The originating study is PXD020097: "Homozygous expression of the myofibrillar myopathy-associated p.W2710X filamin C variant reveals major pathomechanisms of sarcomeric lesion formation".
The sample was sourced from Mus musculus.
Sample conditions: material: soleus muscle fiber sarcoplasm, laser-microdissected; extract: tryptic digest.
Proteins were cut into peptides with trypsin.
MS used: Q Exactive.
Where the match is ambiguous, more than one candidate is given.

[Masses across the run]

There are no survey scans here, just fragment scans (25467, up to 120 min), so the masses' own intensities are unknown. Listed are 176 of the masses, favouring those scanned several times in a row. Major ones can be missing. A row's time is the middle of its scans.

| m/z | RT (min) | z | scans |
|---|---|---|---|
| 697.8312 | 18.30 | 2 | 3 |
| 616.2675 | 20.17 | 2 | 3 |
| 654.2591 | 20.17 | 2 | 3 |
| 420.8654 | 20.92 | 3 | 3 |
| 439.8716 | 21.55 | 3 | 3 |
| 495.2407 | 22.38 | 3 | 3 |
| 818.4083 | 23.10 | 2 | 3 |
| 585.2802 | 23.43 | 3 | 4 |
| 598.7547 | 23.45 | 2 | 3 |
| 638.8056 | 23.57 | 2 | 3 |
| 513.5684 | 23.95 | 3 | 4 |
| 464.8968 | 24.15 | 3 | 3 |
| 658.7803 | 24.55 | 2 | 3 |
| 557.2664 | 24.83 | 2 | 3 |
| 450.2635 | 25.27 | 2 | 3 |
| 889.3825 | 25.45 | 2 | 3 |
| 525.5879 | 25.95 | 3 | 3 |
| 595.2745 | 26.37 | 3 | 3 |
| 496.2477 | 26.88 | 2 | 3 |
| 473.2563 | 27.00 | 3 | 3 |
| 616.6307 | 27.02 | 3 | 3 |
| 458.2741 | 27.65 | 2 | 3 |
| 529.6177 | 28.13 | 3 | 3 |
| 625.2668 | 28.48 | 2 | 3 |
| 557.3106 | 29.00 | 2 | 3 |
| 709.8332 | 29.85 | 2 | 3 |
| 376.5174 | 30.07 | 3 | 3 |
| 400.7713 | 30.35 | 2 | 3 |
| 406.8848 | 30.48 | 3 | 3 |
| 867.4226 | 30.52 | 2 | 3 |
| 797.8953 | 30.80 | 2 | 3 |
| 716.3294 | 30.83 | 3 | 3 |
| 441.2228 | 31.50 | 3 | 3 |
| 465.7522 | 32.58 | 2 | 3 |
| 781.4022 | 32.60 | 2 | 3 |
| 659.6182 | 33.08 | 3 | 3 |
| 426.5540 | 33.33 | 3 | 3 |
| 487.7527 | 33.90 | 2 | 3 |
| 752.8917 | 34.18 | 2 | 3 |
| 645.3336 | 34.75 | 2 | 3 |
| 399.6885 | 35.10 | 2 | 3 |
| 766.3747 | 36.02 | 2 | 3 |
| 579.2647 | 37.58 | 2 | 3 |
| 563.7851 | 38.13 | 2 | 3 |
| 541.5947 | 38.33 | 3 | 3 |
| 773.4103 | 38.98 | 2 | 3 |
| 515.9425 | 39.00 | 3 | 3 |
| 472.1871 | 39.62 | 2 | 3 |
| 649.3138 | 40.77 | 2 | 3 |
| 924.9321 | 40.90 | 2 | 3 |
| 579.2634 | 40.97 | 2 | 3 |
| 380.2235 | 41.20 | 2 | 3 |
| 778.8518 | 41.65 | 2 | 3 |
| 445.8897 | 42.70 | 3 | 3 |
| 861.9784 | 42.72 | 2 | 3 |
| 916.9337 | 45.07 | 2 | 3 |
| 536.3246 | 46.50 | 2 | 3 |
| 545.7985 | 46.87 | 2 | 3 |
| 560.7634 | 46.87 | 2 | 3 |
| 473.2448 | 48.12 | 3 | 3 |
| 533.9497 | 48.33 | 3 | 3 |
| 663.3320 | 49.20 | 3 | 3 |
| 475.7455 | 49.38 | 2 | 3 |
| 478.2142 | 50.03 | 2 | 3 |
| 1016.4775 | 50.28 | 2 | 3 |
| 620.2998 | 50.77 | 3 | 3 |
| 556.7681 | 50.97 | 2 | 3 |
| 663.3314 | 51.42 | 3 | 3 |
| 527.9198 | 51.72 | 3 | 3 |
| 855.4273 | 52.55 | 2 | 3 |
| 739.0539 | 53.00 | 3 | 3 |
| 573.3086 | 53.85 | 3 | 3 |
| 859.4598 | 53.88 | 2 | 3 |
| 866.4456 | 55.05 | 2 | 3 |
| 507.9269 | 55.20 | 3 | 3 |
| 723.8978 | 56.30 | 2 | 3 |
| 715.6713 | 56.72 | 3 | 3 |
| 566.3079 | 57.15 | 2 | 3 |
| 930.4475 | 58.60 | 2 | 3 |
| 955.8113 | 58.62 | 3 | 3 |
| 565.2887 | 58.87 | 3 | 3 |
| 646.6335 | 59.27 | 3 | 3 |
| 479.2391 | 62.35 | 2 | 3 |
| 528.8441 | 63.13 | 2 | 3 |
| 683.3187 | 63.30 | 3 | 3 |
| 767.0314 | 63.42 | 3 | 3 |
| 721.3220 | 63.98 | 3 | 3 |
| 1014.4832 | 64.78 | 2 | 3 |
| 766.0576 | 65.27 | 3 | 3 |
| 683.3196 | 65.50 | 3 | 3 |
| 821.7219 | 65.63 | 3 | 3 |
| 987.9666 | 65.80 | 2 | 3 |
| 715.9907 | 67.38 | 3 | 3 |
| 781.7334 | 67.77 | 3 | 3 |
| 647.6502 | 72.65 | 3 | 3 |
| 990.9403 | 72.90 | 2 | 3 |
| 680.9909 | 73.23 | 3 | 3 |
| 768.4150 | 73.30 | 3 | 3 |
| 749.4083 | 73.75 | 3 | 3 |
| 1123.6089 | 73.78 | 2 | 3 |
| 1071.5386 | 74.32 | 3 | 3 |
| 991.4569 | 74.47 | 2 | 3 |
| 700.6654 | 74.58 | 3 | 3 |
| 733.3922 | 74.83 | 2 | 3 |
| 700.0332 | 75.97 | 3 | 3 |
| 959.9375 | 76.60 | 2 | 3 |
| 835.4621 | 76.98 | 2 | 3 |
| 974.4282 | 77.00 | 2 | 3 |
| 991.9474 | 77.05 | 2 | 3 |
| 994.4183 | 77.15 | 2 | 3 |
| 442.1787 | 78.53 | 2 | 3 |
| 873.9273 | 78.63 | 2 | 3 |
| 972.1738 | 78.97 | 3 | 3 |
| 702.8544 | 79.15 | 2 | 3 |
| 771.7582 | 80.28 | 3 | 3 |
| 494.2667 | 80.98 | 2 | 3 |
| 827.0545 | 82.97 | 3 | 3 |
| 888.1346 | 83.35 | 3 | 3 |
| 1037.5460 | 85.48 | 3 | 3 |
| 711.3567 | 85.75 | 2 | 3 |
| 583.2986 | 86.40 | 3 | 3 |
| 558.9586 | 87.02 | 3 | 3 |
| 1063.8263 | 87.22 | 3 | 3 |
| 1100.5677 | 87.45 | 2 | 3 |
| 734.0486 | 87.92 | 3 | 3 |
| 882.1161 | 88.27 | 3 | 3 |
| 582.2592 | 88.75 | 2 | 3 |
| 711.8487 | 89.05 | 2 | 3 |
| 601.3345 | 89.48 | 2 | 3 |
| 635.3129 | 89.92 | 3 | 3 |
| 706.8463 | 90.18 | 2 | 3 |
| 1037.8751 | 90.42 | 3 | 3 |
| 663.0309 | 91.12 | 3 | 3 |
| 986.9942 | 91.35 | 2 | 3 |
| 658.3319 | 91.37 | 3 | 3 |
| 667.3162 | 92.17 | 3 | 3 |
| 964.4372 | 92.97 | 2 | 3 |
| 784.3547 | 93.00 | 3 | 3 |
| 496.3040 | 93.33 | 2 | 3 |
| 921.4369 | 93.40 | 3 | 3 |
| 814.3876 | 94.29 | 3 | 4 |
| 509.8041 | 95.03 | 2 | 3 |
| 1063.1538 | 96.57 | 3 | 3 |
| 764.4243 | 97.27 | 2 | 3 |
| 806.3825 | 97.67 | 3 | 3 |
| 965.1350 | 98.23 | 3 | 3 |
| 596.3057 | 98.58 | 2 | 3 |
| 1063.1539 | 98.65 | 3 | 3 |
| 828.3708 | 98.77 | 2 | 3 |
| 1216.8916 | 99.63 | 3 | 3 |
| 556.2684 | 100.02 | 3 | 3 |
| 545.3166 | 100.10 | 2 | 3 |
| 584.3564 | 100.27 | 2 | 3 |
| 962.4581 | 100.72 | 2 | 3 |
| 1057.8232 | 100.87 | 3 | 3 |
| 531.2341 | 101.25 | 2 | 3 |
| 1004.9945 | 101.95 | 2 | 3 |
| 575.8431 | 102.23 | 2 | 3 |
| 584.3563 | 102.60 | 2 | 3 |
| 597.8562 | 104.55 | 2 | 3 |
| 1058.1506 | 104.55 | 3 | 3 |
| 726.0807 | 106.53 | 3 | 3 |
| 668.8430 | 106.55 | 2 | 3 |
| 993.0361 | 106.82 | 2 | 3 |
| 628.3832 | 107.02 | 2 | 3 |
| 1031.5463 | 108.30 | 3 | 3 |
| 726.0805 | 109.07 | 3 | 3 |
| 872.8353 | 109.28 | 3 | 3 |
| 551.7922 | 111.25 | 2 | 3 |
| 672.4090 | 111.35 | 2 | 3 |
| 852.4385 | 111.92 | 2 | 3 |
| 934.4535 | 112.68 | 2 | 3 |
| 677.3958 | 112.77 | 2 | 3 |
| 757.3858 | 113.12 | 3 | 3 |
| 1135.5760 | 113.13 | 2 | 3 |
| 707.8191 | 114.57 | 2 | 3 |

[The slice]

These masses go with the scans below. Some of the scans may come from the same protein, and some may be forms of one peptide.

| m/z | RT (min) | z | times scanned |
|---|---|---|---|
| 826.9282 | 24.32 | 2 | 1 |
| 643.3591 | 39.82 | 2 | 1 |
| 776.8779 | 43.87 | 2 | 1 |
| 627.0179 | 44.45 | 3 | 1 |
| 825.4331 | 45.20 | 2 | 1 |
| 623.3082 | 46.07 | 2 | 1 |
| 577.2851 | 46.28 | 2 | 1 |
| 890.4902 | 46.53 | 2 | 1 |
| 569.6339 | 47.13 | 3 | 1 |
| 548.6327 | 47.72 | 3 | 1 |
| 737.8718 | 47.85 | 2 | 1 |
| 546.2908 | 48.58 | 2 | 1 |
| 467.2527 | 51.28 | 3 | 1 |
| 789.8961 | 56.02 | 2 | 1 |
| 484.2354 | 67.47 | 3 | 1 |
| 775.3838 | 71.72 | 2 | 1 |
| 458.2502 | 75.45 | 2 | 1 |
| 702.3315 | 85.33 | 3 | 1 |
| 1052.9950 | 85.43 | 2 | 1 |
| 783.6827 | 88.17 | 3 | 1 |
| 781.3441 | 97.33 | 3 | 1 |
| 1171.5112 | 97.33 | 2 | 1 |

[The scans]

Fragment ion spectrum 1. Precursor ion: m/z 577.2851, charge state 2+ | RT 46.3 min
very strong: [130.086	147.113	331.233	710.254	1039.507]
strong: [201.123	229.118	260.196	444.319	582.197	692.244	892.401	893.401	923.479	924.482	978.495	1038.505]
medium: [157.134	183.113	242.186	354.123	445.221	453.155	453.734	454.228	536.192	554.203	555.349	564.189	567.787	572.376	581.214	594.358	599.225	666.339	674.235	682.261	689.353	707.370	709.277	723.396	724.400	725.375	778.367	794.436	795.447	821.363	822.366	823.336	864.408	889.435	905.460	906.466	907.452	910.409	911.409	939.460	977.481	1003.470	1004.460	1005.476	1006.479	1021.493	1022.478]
Potential peptides:
  LDEAEQLALK plus an aluminium ion in place of three protons (+23.958 Da), site not determined 45%
  LDEAEQIALK with an aluminium ion in place of three protons (+23.958 Da) (unlocalised) 45%
Mass alone cannot separate the I and L versions.
Source protein: Myosin-7 (Myh7, Q91Z83) (or a close relative)
Annotation (first sequence): 147.113 [y1], 331.233 [y3], 130.086 [y1-NH3], 710.254 [b6], 260.196 [y2], 229.118 [b2], 692.244 [b6-H2O], 201.123 [a2], 444.319 [y4], 582.197 [b5], 823.336 [b7], 454.228 [y8-H2O 2+], 564.189 [b5-H2O], 354.123 [a3], 1022.478 [y9-H2O], 907.452 [y8-H2O], 555.349 [y5-NH3], 453.155 [b4], 572.376 [y5], 554.203 [a5], 682.261 [a6], 242.186 [y2-H2O]

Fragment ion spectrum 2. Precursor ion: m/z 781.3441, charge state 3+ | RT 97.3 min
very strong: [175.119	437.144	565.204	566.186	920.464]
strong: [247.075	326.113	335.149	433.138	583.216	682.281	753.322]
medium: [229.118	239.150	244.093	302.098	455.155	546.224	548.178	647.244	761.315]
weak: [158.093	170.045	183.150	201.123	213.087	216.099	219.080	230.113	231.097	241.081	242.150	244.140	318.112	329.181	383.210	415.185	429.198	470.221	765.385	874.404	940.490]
Potential peptides:
  MDADLSQLQTEVEEAVQEC(+47.98)R 90%
Source protein: Myosin-7 (Myh7, Q91Z83)
Annotation: 437.144 [y3-H2O], 175.119 [y1], 566.186 [y4-NH3], 565.204 [y4-H2O], 326.113 [y2], 583.216 [y4], 682.281 [y5], 753.322 [y6], 247.075 [b2], 433.138 [b4], 761.315 [b7], 546.224 [b5], 229.118 [internal-DL], 455.155 [y3], 302.098 [internal-DAD], 201.123 [internal-LS], 874.404 [b8], 415.185 [internal-DADL], 329.181 [internal-LSQ], 318.112 [b3], 242.150 [internal-QL], 429.198 [internal-VEEA], 231.097 [internal-TE], 213.087 [internal-TE-H2O], 216.099 [internal-SQ], 230.113 [internal-QT], 219.080 [a2], 158.093 [y1-NH3]

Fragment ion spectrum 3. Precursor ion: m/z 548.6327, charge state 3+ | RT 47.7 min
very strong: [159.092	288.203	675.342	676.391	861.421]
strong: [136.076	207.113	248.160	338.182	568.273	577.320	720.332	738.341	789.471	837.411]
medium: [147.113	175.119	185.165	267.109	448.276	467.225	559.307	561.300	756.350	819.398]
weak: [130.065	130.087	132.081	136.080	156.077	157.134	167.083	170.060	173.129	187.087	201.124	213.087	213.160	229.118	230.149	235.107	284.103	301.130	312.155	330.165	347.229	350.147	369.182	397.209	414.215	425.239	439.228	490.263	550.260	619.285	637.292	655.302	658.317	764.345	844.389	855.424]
Potential peptides:
  SLHETSTVLVETVTK 99%
Source protein: Filamin-C (Flnc, Q8VHX6)
Annotation: 676.391 [y6], 577.320 [y5], 789.471 [y7], 738.341 [b7-H2O], 248.160 [y2], 568.273 [b5], 338.182 [b3], 837.411 [b8-H2O], 467.225 [b4], 448.276 [y4], 185.165 [internal-VL-CO], 756.350 [b7], 147.113 [y1], 267.109 [internal-HE], 559.307 [y5-H2O], 201.124 [b2], 637.292 [b6-H2O], 855.424 [b8], 213.160 [internal-VL], 347.229 [y3], 173.129 [a2], 330.165 [internal-VET], 550.260 [b5-H2O], 312.155 [internal-VET-H2O], 229.118 [internal-VE], 655.302 [b6], 439.228 [a4], 130.087 [y1-NH3], 230.149 [y2-H2O]

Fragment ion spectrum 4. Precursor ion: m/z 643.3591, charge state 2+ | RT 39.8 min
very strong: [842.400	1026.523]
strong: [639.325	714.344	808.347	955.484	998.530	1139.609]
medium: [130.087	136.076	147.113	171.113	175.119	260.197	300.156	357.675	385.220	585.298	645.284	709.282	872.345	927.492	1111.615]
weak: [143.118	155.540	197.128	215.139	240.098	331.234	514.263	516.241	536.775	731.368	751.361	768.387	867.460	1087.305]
Potential peptides:
  RLDEAEQLALK 50%
  RLDEAEQIALK 50%
Mass alone cannot separate the I and L versions.
Source protein: Myosin-7 (Myh7, Q91Z83) (or a close relative)
Annotation (first sequence): 842.400 [b7], 1026.523 [b9], 714.344 [b6], 1139.609 [b10], 998.530 [a9], 955.484 [b8], 147.113 [y1], 927.492 [a8], 260.197 [y2], 585.298 [b5], 1111.615 [a10], 357.675 [b6 2+], 130.087 [y1-NH3], 385.220 [b3], 331.234 [y3], 514.263 [b4]

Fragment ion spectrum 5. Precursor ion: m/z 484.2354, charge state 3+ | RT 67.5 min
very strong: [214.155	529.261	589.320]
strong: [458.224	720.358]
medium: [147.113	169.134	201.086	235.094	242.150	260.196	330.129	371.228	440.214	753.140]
Potential peptides:
  (+57.02)-AITDAAMMAEELK 75%
Source protein: Myosin-7 (Myh7, Q91Z83) (or a close relative), if the peptide is right
Annotation: 529.261 [b5], 589.320 [y5], 214.155 [a2], 458.224 [b4], 720.358 [y6], 201.086 [internal-AE], 242.150 [b2], 371.228 [y3-H2O], 330.129 [internal-AEE], 260.196 [y2], 147.113 [y1], 440.214 [b4-H2O]

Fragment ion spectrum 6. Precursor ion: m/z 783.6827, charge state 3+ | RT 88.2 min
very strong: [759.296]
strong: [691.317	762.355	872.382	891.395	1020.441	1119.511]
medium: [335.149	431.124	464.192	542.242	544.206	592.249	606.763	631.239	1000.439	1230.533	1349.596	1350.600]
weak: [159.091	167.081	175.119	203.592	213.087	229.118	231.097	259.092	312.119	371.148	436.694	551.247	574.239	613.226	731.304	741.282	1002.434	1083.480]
Potential peptides:
  M(+15.99)D(-18.01)ADLSQLQTEVEEAVQEC(+57.02)R 45%
  M(+15.99)DAD(-18.01)LSQLQTEVEEAVQEC(+57.02)R 45%
The fragments leave the site open.
Source protein: Myosin-7 (Myh7, Q91Z83)
Annotation (first sequence): 759.296 [b7], 1020.441 [y8], 762.355 [y6], 872.382 [b8], 891.395 [y7], 691.317 [y5], 1119.511 [y9], 592.249 [y4], 464.192 [y3], 1000.439 [b9], 335.149 [y2], 1230.533 [b11], 544.206 [b5], 1350.600 [y11 M+1], 631.239 [b6], 1349.596 [y11], 431.124 [b4], 229.118 [internal-DL], 551.247 [y9-H2O 2+], 731.304 [a7], 1002.434 [y8-H2O], 574.239 [y4-H2O], 231.097 [internal-TE], 213.087 [internal-TE-H2O], 613.226 [b6-H2O], 741.282 [b7-H2O], 1083.480 [b10-H2O], 175.119 [y1], 259.092 [internal-EE]

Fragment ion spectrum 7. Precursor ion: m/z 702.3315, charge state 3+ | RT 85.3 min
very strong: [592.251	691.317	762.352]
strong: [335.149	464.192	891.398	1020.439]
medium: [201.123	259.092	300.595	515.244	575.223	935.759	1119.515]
Potential peptides:
  ADLSQLQTEVEEAVQEC(+57.02)R 99%
Source protein: Myosin-7 (Myh7, Q91Z83)
Annotation: 592.251 [y4], 762.352 [y6], 691.317 [y5], 335.149 [y2], 891.398 [y7], 464.192 [y3], 1020.439 [y8], 575.223 [y4-NH3], 1119.515 [y9], 259.092 [internal-EE], 201.123 [internal-LS], 515.244 [b5]

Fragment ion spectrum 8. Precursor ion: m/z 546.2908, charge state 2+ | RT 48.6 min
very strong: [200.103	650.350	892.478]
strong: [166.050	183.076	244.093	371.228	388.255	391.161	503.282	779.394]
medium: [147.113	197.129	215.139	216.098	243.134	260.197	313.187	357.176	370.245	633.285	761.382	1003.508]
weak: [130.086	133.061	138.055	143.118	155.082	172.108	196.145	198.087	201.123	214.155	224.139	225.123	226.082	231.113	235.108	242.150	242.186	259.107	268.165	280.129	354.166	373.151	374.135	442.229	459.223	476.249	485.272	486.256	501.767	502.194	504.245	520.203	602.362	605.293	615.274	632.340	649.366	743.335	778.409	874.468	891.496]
Potential peptides: no confident match

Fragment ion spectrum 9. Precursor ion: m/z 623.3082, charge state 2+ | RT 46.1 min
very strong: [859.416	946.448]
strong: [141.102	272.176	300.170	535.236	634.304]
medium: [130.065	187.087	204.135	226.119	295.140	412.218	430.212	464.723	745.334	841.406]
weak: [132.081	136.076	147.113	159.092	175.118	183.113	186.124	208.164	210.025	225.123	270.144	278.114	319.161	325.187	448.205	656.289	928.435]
Potential peptides:
  LWSPQVSEDGK 99%
Source protein: PDZ and LIM domain protein 3 (Pdlim3, O70209)
Annotation: 946.448 [y9], 859.416 [y8], 272.176 [a2], 535.236 [y5], 634.304 [y6], 300.170 [b2], 204.135 [y2], 226.119 [internal-PQ], 430.212 [y8 2+], 412.218 [internal-SPQV], 464.723 [y9-H2O 2+], 841.406 [y8-H2O], 745.334 [y7-NH3], 928.435 [y9-H2O], 159.092 [Imm-W], 319.161 [y3], 656.289 [internal-PQVSED], 325.187 [internal-PQV], 448.205 [y4], 186.124 [y2-H2O], 147.113 [y1]

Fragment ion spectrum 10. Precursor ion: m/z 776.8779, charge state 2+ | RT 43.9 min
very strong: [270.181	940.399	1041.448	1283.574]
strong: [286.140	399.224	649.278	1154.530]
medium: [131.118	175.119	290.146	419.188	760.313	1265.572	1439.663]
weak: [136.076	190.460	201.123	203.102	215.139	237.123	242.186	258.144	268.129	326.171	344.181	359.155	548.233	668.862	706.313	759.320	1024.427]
Potential peptides:
  IK(+27.99)ELTYQTEEDR 90%
Source protein: Myosin-7 (Myh7, Q91Z83)
Annotation: 1283.574 [y10], 1041.448 [y8], 270.181 [b2], 940.399 [y7], 1154.530 [y9], 399.224 [b3], 649.278 [y5], 286.140 [internal-K(+27.99)E], 175.119 [y1], 1265.572 [y10-H2O], 1439.663 [y11], 760.313 [y6-NH3], 419.188 [y3], 290.146 [y2], 242.186 [a2], 136.076 [Imm-Y], 1024.427 [y8-NH3], 759.320 [y6-H2O], 344.181 [internal-ELT], 215.139 [internal-LT], 548.233 [y4], 326.171 [internal-ELT-H2O], 258.144 [internal-K(+27.99)E-CO], 268.129 [internal-K(+27.99)E-H2O], 359.155 [internal-QTE]

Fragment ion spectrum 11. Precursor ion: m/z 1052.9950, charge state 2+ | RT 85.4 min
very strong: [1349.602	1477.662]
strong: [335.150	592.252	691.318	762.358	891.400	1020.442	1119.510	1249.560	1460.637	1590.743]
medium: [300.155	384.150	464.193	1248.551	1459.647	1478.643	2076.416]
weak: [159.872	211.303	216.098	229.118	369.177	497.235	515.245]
Same neutral mass as scan 7, in a different charge state and at about the same time. Recurring here: scan 7's y2, y3, y4, y5, y6, y7, y8 and y9.
Potential peptides:
  ADLSQLQTEVEEAVQEC(+57.02)R 99%
Source protein: Myosin-7 (Myh7, Q91Z83)
Annotation: 1349.602 [y11], 1477.662 [y12], 1119.510 [y9], 592.252 [y4], 762.358 [y6], 1020.442 [y8], 1460.637 [y12-NH3], 891.400 [y7], 1249.560 [y10 M+1], 1590.743 [y13], 691.318 [y5], 335.150 [y2], 1248.551 [y10], 1459.647 [y12-H2O], 464.193 [y3], 300.155 [b3], 216.098 [internal-SQ], 369.177 [b4-H2O], 515.245 [b5], 497.235 [b5-H2O], 229.118 [internal-DL]

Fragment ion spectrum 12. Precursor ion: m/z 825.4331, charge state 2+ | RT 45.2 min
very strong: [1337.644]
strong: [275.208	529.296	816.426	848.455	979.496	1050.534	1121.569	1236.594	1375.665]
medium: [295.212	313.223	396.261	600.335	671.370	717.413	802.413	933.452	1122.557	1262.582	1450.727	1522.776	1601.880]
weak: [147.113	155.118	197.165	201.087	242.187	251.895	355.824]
Potential peptides:
  KAITDAAMMAEELKK 99%
Source protein: Myosin-7 (Myh7, Q91Z83) (or a close relative)
Annotation: 1337.644 [y12], 1236.594 [y11], 979.496 [y8], 275.208 [y2], 1121.569 [y10], 1050.534 [y9], 848.455 [y7], 816.426 [precursor-H2O 2+], 529.296 [b5], 1375.665 [b13], 295.212 [b3-H2O], 1450.727 [y13], 802.413 [b8], 313.223 [b3], 671.370 [b7], 396.261 [b4-H2O], 1262.582 [b12], 717.413 [y6], 600.335 [b6], 933.452 [b9], 242.187 [internal-LK], 147.113 [y1], 201.087 [internal-AE]

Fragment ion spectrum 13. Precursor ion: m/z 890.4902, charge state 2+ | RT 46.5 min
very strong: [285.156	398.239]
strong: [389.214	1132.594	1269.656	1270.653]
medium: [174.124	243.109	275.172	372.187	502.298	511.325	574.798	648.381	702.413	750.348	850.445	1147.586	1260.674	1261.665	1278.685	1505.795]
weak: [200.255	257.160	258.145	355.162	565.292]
Potential peptides:
  (+57.02)-VQLLHSQNTSLINQK 75%
Source protein: Myosin-7 (Myh7, Q91Z83) (or a close relative), if the peptide is right
Annotation: 285.156 [b2], 398.239 [b3], 389.214 [y3], 1270.653 [y11 M+1], 1269.656 [y11], 1132.594 [y10], 502.298 [y4], 511.325 [b4], 372.187 [y3-NH3], 1505.795 [b13], 648.381 [b5], 702.413 [y6], 1147.586 [b10-H2O], 1260.674 [b11-H2O], 1278.685 [b11], 243.109 [internal-QN], 275.172 [y2], 258.145 [y2-NH3], 257.160 [a2]

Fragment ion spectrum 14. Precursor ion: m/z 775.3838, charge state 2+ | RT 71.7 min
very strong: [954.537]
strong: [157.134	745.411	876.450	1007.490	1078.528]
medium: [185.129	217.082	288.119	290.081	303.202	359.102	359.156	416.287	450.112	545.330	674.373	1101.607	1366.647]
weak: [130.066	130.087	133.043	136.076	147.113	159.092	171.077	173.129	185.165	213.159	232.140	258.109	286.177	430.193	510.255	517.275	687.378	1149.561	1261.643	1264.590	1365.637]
Potential peptides:
  AITDAAMMAEELK(+27.99)K 90%
Source protein: Myosin-7 (Myh7, Q91Z83) (or a close relative)
Annotation: 157.134 [a2], 876.450 [y7], 1007.490 [y8], 1078.528 [y9], 745.411 [y6], 303.202 [y2], 217.082 [internal-TD], 359.156 [internal-TDAA], 416.287 [y3], 185.129 [b2], 288.119 [internal-TDA], 545.330 [y4], 674.373 [y5], 1149.561 [y10], 1365.637 [y12], 1264.590 [y11], 258.109 [internal-DAA], 147.113 [y1], 286.177 [b3], 130.087 [y1-NH3]

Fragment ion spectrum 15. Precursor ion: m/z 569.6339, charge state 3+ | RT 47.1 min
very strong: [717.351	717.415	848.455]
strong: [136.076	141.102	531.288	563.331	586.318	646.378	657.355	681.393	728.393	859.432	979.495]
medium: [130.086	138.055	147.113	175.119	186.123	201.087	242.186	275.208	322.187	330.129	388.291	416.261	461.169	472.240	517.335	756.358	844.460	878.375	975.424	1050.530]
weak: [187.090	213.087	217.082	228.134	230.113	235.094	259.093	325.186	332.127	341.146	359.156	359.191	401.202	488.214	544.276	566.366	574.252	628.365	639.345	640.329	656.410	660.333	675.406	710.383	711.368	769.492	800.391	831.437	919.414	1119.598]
Relative to scan 12, the neutral mass is about 57.03 Da heavier. The peaks in common include that scan's y1, y2, y6, y7, y8 and y9. Shifted by that mass: that scan's b5 to 586.318, b6 to 657.355, b7 to 728.393, b8 to 859.432.
Potential peptides:
  (+57.02)-KAITDAAMMAEELKK 85%
Source protein: Myosin-7 (Myh7, Q91Z83) (or a close relative)
Annotation: 717.415 [y6], 717.351 [y13-NH3 2+], 848.455 [y7], 728.393 [b7], 657.355 [b6], 859.432 [b8], 979.495 [y8], 646.378 [y5], 586.318 [b5], 186.123 [b1], 275.208 [y2], 330.129 [internal-AEE], 517.335 [y4], 147.113 [y1], 461.169 [internal-MAEE], 388.291 [y3], 201.087 [internal-AE], 130.086 [y1-NH3], 242.186 [internal-LK], 1050.530 [y9], 359.156 [internal-TDAA], 710.383 [b7-H2O], 628.365 [y5-H2O], 711.368 [b7-NH3], 259.093 [internal-EE], 401.202 [internal-AITD], 640.329 [b6-NH3], 217.082 [internal-TD], 639.345 [b6-H2O], 831.437 [a8], 332.127 [internal-MAE]

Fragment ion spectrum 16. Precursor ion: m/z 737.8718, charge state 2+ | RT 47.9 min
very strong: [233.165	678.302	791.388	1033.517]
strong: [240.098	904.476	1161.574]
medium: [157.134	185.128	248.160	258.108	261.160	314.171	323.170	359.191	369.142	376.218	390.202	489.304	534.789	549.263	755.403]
Potential peptides:
  LAEQELIETSE(+57.02)R 70%
Source protein: Myosin-7 (Myh7, Q91Z83) (or a close relative), if the peptide is right
Annotation: 678.302 [y5], 1033.517 [y8], 791.388 [y6], 904.476 [y7], 240.098 [internal-EQ-H2O], 1161.574 [y9], 549.263 [y4], 185.128 [b2], 258.108 [internal-EQ], 157.134 [a2], 314.171 [b3]

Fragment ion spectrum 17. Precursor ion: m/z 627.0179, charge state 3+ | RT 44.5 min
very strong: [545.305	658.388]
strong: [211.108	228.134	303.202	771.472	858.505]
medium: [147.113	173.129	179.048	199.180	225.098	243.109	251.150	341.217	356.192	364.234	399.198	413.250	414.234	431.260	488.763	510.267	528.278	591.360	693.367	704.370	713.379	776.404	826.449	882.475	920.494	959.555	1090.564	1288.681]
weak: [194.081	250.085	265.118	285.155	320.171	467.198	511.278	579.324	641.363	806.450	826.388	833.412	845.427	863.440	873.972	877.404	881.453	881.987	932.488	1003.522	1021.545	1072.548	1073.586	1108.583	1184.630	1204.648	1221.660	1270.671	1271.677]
Potential peptides:
  VQLLHSQNTSLINQK(+27.99)K 90%
Source protein: Myosin-7 (Myh7, Q91Z83) (or a close relative)
Annotation: 545.305 [y4], 658.388 [y5], 228.134 [b2], 771.472 [y6], 858.505 [y7], 303.202 [y2], 211.108 [b2-NH3], 414.234 [y3-NH3], 528.278 [y4-NH3], 713.379 [y12 2+], 364.234 [internal-LLH], 413.250 [y3-H2O], 243.109 [internal-QN], 826.449 [y14 2+], 251.150 [internal-LH], 1288.681 [y11], 920.494 [b8], 399.198 [internal-NQK(+27.99)], 431.260 [y3], 225.098 [internal-HS], 591.360 [b5], 341.217 [b3], 1090.564 [b10-H2O], 704.370 [y12-H2O 2+], 356.192 [internal-INQ], 959.555 [y8], 147.113 [y1], 1003.522 [b9-H2O], 1073.586 [y9], 641.363 [y5-NH3], 1108.583 [b10], 467.198 [internal-HSQN], 511.278 [b9 2+], 1271.677 [y11-H2O M+1], 1021.545 [b9], 806.450 [b7], 881.987 [y15-NH3 2+], 1270.671 [y11-H2O], 285.155 [internal-QK(+27.99)], 1184.630 [y10-NH3], 1221.660 [b11]

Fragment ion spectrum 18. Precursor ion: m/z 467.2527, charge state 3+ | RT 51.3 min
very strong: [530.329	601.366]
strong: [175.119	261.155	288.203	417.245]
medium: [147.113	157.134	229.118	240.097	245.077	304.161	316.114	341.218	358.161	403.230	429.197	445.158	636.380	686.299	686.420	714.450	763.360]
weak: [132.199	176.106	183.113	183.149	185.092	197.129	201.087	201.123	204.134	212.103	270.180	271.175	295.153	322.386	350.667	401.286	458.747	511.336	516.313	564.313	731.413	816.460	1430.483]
Potential peptides:
  LDEAEQLALK(+27.99)GGK 45%
  LDEAEQIALK(+27.99)GGK 45%
Mass alone cannot separate the I and L versions.
Source protein: Myosin-7 (Myh7, Q91Z83) (or a close relative)
Annotation (first sequence): 601.366 [y6], 530.329 [y5], 417.245 [y4], 261.155 [y3], 229.118 [b2], 429.197 [b4], 686.299 [b6], 714.450 [y7], 316.114 [internal-DEA], 445.158 [internal-DEAE], 358.161 [b3], 341.218 [internal-ALK(+27.99)], 147.113 [y1], 245.077 [internal-DE], 201.123 [a2], 201.087 [internal-EA], 270.180 [internal-LK(+27.99)], 204.134 [y2]

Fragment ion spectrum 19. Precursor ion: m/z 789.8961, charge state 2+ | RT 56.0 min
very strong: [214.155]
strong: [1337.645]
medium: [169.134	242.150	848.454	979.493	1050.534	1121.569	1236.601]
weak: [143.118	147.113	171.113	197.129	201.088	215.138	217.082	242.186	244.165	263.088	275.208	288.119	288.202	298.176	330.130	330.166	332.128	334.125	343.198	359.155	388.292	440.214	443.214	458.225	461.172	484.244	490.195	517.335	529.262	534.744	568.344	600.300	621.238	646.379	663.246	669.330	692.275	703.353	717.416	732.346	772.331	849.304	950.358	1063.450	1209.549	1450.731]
Relative to scan 12, this peptide measures about 71.07 Da lighter. Recurring here: that scan's y6, y7, y8, y9, y10, y11, y12 and y13. Moved by the same mass: scan 12's b3 to 242.150 (b2 here), b5 to 458.225 (b4 here), b6 to 529.262 (b5 here), b7 to 600.300 (b6 here).
Potential peptides:
  (+57.02)-AITDAAMMAEELKK 85%
Source protein: Myosin-7 (Myh7, Q91Z83) (or a close relative)
Annotation: 214.155 [a2], 1337.645 [y12], 242.150 [b2], 979.493 [y8], 1050.534 [y9], 1236.601 [y11], 848.454 [y7], 1121.569 [y10], 600.300 [b6], 717.416 [y6], 529.262 [b5], 458.225 [b4], 343.198 [b3], 517.335 [y4], 440.214 [b4-H2O], 288.119 [internal-TDA], 388.292 [y3], 646.379 [y5], 275.208 [y2], 359.155 [internal-TDAA], 330.130 [internal-AEE], 147.113 [y1], 334.125 [internal-AMM], 461.172 [internal-MAEE], 443.214 [internal-AEEL], 1450.731 [y13], 242.186 [internal-LK], 669.330 [y12 2+], 330.166 [internal-ITD], 197.129 [internal-IT-H2O], 217.082 [internal-TD], 215.138 [internal-IT], 332.128 [internal-MAE], 201.088 [internal-AE], 263.088 [internal-MM]

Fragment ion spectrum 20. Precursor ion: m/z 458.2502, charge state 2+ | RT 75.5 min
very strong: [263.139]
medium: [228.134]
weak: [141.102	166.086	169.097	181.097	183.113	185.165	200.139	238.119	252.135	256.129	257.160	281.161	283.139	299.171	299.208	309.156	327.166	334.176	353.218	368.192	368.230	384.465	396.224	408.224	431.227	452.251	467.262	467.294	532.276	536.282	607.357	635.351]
Potential peptides:
  GGLVGTPAPF 99%
Source protein: Filamin-C (Flnc, Q8VHX6)
Annotation: 263.139 [y2], 228.134 [b3], 169.097 [internal-PA], 431.227 [y4], 238.119 [internal-GTP-H2O], 327.166 [internal-GTPA], 467.262 [b6-H2O], 635.351 [b8-H2O], 141.102 [internal-PA-CO], 200.139 [a3], 256.129 [internal-GTP], 334.176 [y3], 166.086 [y1], 532.276 [y5]

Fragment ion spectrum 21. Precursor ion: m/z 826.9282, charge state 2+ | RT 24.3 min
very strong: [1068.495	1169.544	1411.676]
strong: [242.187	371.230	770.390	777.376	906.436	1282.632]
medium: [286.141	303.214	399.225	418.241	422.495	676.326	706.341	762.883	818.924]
Potential peptides:
  IKELTYQTEEDRK 99%
Source protein: Myosin-7 (Myh7, Q91Z83)
Annotation: 1169.544 [y9], 1411.676 [y11], 1068.495 [y8], 1282.632 [y10], 371.230 [b3], 242.187 [b2], 777.376 [y6], 770.390 [y12 2+], 303.214 [y2], 418.241 [y3], 706.341 [y11 2+], 676.326 [y5]

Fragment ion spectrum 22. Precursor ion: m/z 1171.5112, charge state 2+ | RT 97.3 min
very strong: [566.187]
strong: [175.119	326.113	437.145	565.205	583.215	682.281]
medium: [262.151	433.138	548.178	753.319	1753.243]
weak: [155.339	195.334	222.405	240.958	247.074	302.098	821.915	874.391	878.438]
Potential peptides:
  MDADLSQLQTEVEEAVQEC(+47.98)R 40%
Source protein: Myosin-7 (Myh7, Q91Z83), if the peptide is right
Annotation: 566.187 [y4-NH3], 175.119 [y1], 565.205 [y4-H2O], 437.145 [y3-H2O], 682.281 [y5], 583.215 [y4], 326.113 [y2], 753.319 [y6], 433.138 [b4], 874.391 [b8], 302.098 [internal-DAD], 247.074 [b2]

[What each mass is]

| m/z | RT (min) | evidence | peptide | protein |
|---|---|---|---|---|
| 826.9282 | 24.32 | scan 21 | IKELTYQTEEDRK | Myh7 |
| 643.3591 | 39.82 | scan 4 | RLDEAEQLALK (I or L uncertain) | Myh7 (or a close relative) |
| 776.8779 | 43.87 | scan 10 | IK(+27.99)ELTYQTEEDR | Myh7 |
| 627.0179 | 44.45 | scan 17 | VQLLHSQNTSLINQK(+27.99)K | Myh7 (or a close relative) |
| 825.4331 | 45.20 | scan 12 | KAITDAAMMAEELKK | Myh7 (or a close relative) |
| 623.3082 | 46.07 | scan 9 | LWSPQVSEDGK | Pdlim3 |
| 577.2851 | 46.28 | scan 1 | LDEAEQLALK with an aluminium ion in place of three protons (+23.958 Da); the site is not settled (I or L uncertain) | Myh7 (or a close relative) |
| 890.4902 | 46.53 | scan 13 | (+57.02)-VQLLHSQNTSLINQK (uncertain) | Myh7 (or a close relative), if the peptide is right |
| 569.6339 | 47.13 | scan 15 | (+57.02)-KAITDAAMMAEELKK | Myh7 (or a close relative) |
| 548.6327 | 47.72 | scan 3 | SLHETSTVLVETVTK | Flnc |
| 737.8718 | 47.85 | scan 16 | LAEQELIETSE(+57.02)R (uncertain) | Myh7 (or a close relative), if the peptide is right |
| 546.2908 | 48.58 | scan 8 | unknown | - |
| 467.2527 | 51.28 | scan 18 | LDEAEQLALK(+27.99)GGK (I or L uncertain) | Myh7 (or a close relative) |
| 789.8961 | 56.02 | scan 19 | (+57.02)-AITDAAMMAEELKK | Myh7 (or a close relative) |
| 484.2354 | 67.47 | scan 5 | (+57.02)-AITDAAMMAEELK (uncertain) | Myh7 (or a close relative), if the peptide is right |
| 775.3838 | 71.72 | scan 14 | AITDAAMMAEELK(+27.99)K | Myh7 (or a close relative) |
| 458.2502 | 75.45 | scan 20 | GGLVGTPAPF | Flnc |
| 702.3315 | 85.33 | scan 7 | ADLSQLQTEVEEAVQEC(+57.02)R | Myh7 |
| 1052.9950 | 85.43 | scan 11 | ADLSQLQTEVEEAVQEC(+57.02)R | Myh7 |
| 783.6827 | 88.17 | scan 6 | M(+15.99)D(-18.01)ADLSQLQTEVEEAVQEC(+57.02)R (site uncertain) | Myh7 |
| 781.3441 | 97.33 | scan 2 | MDADLSQLQTEVEEAVQEC(+47.98)R | Myh7 |
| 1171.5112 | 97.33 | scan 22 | MDADLSQLQTEVEEAVQEC(+47.98)R (only a guess) | Myh7, if the peptide is right |

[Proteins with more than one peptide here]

- Scans 1, 2, 4, 6, 7, 10, 11, 12, 14, 15, 17, 18, 19 and 21: 10 peptides of Myosin-7 (Myh7, Q91Z83). These scans cover residues 1713-1728, 1730-1749, 1757-1771, 1796-1809 and 1847-1859 of its 1935 residues. 6 of the peptides could also come from a close relative. Scans 5, 13, 16 and 22 may belong here too.
- Scans 3 and 20: 2 peptides of Filamin-C (Flnc, Q8VHX6). These scans cover residues 1075-1084 and 2603-2617 of its 2726 residues.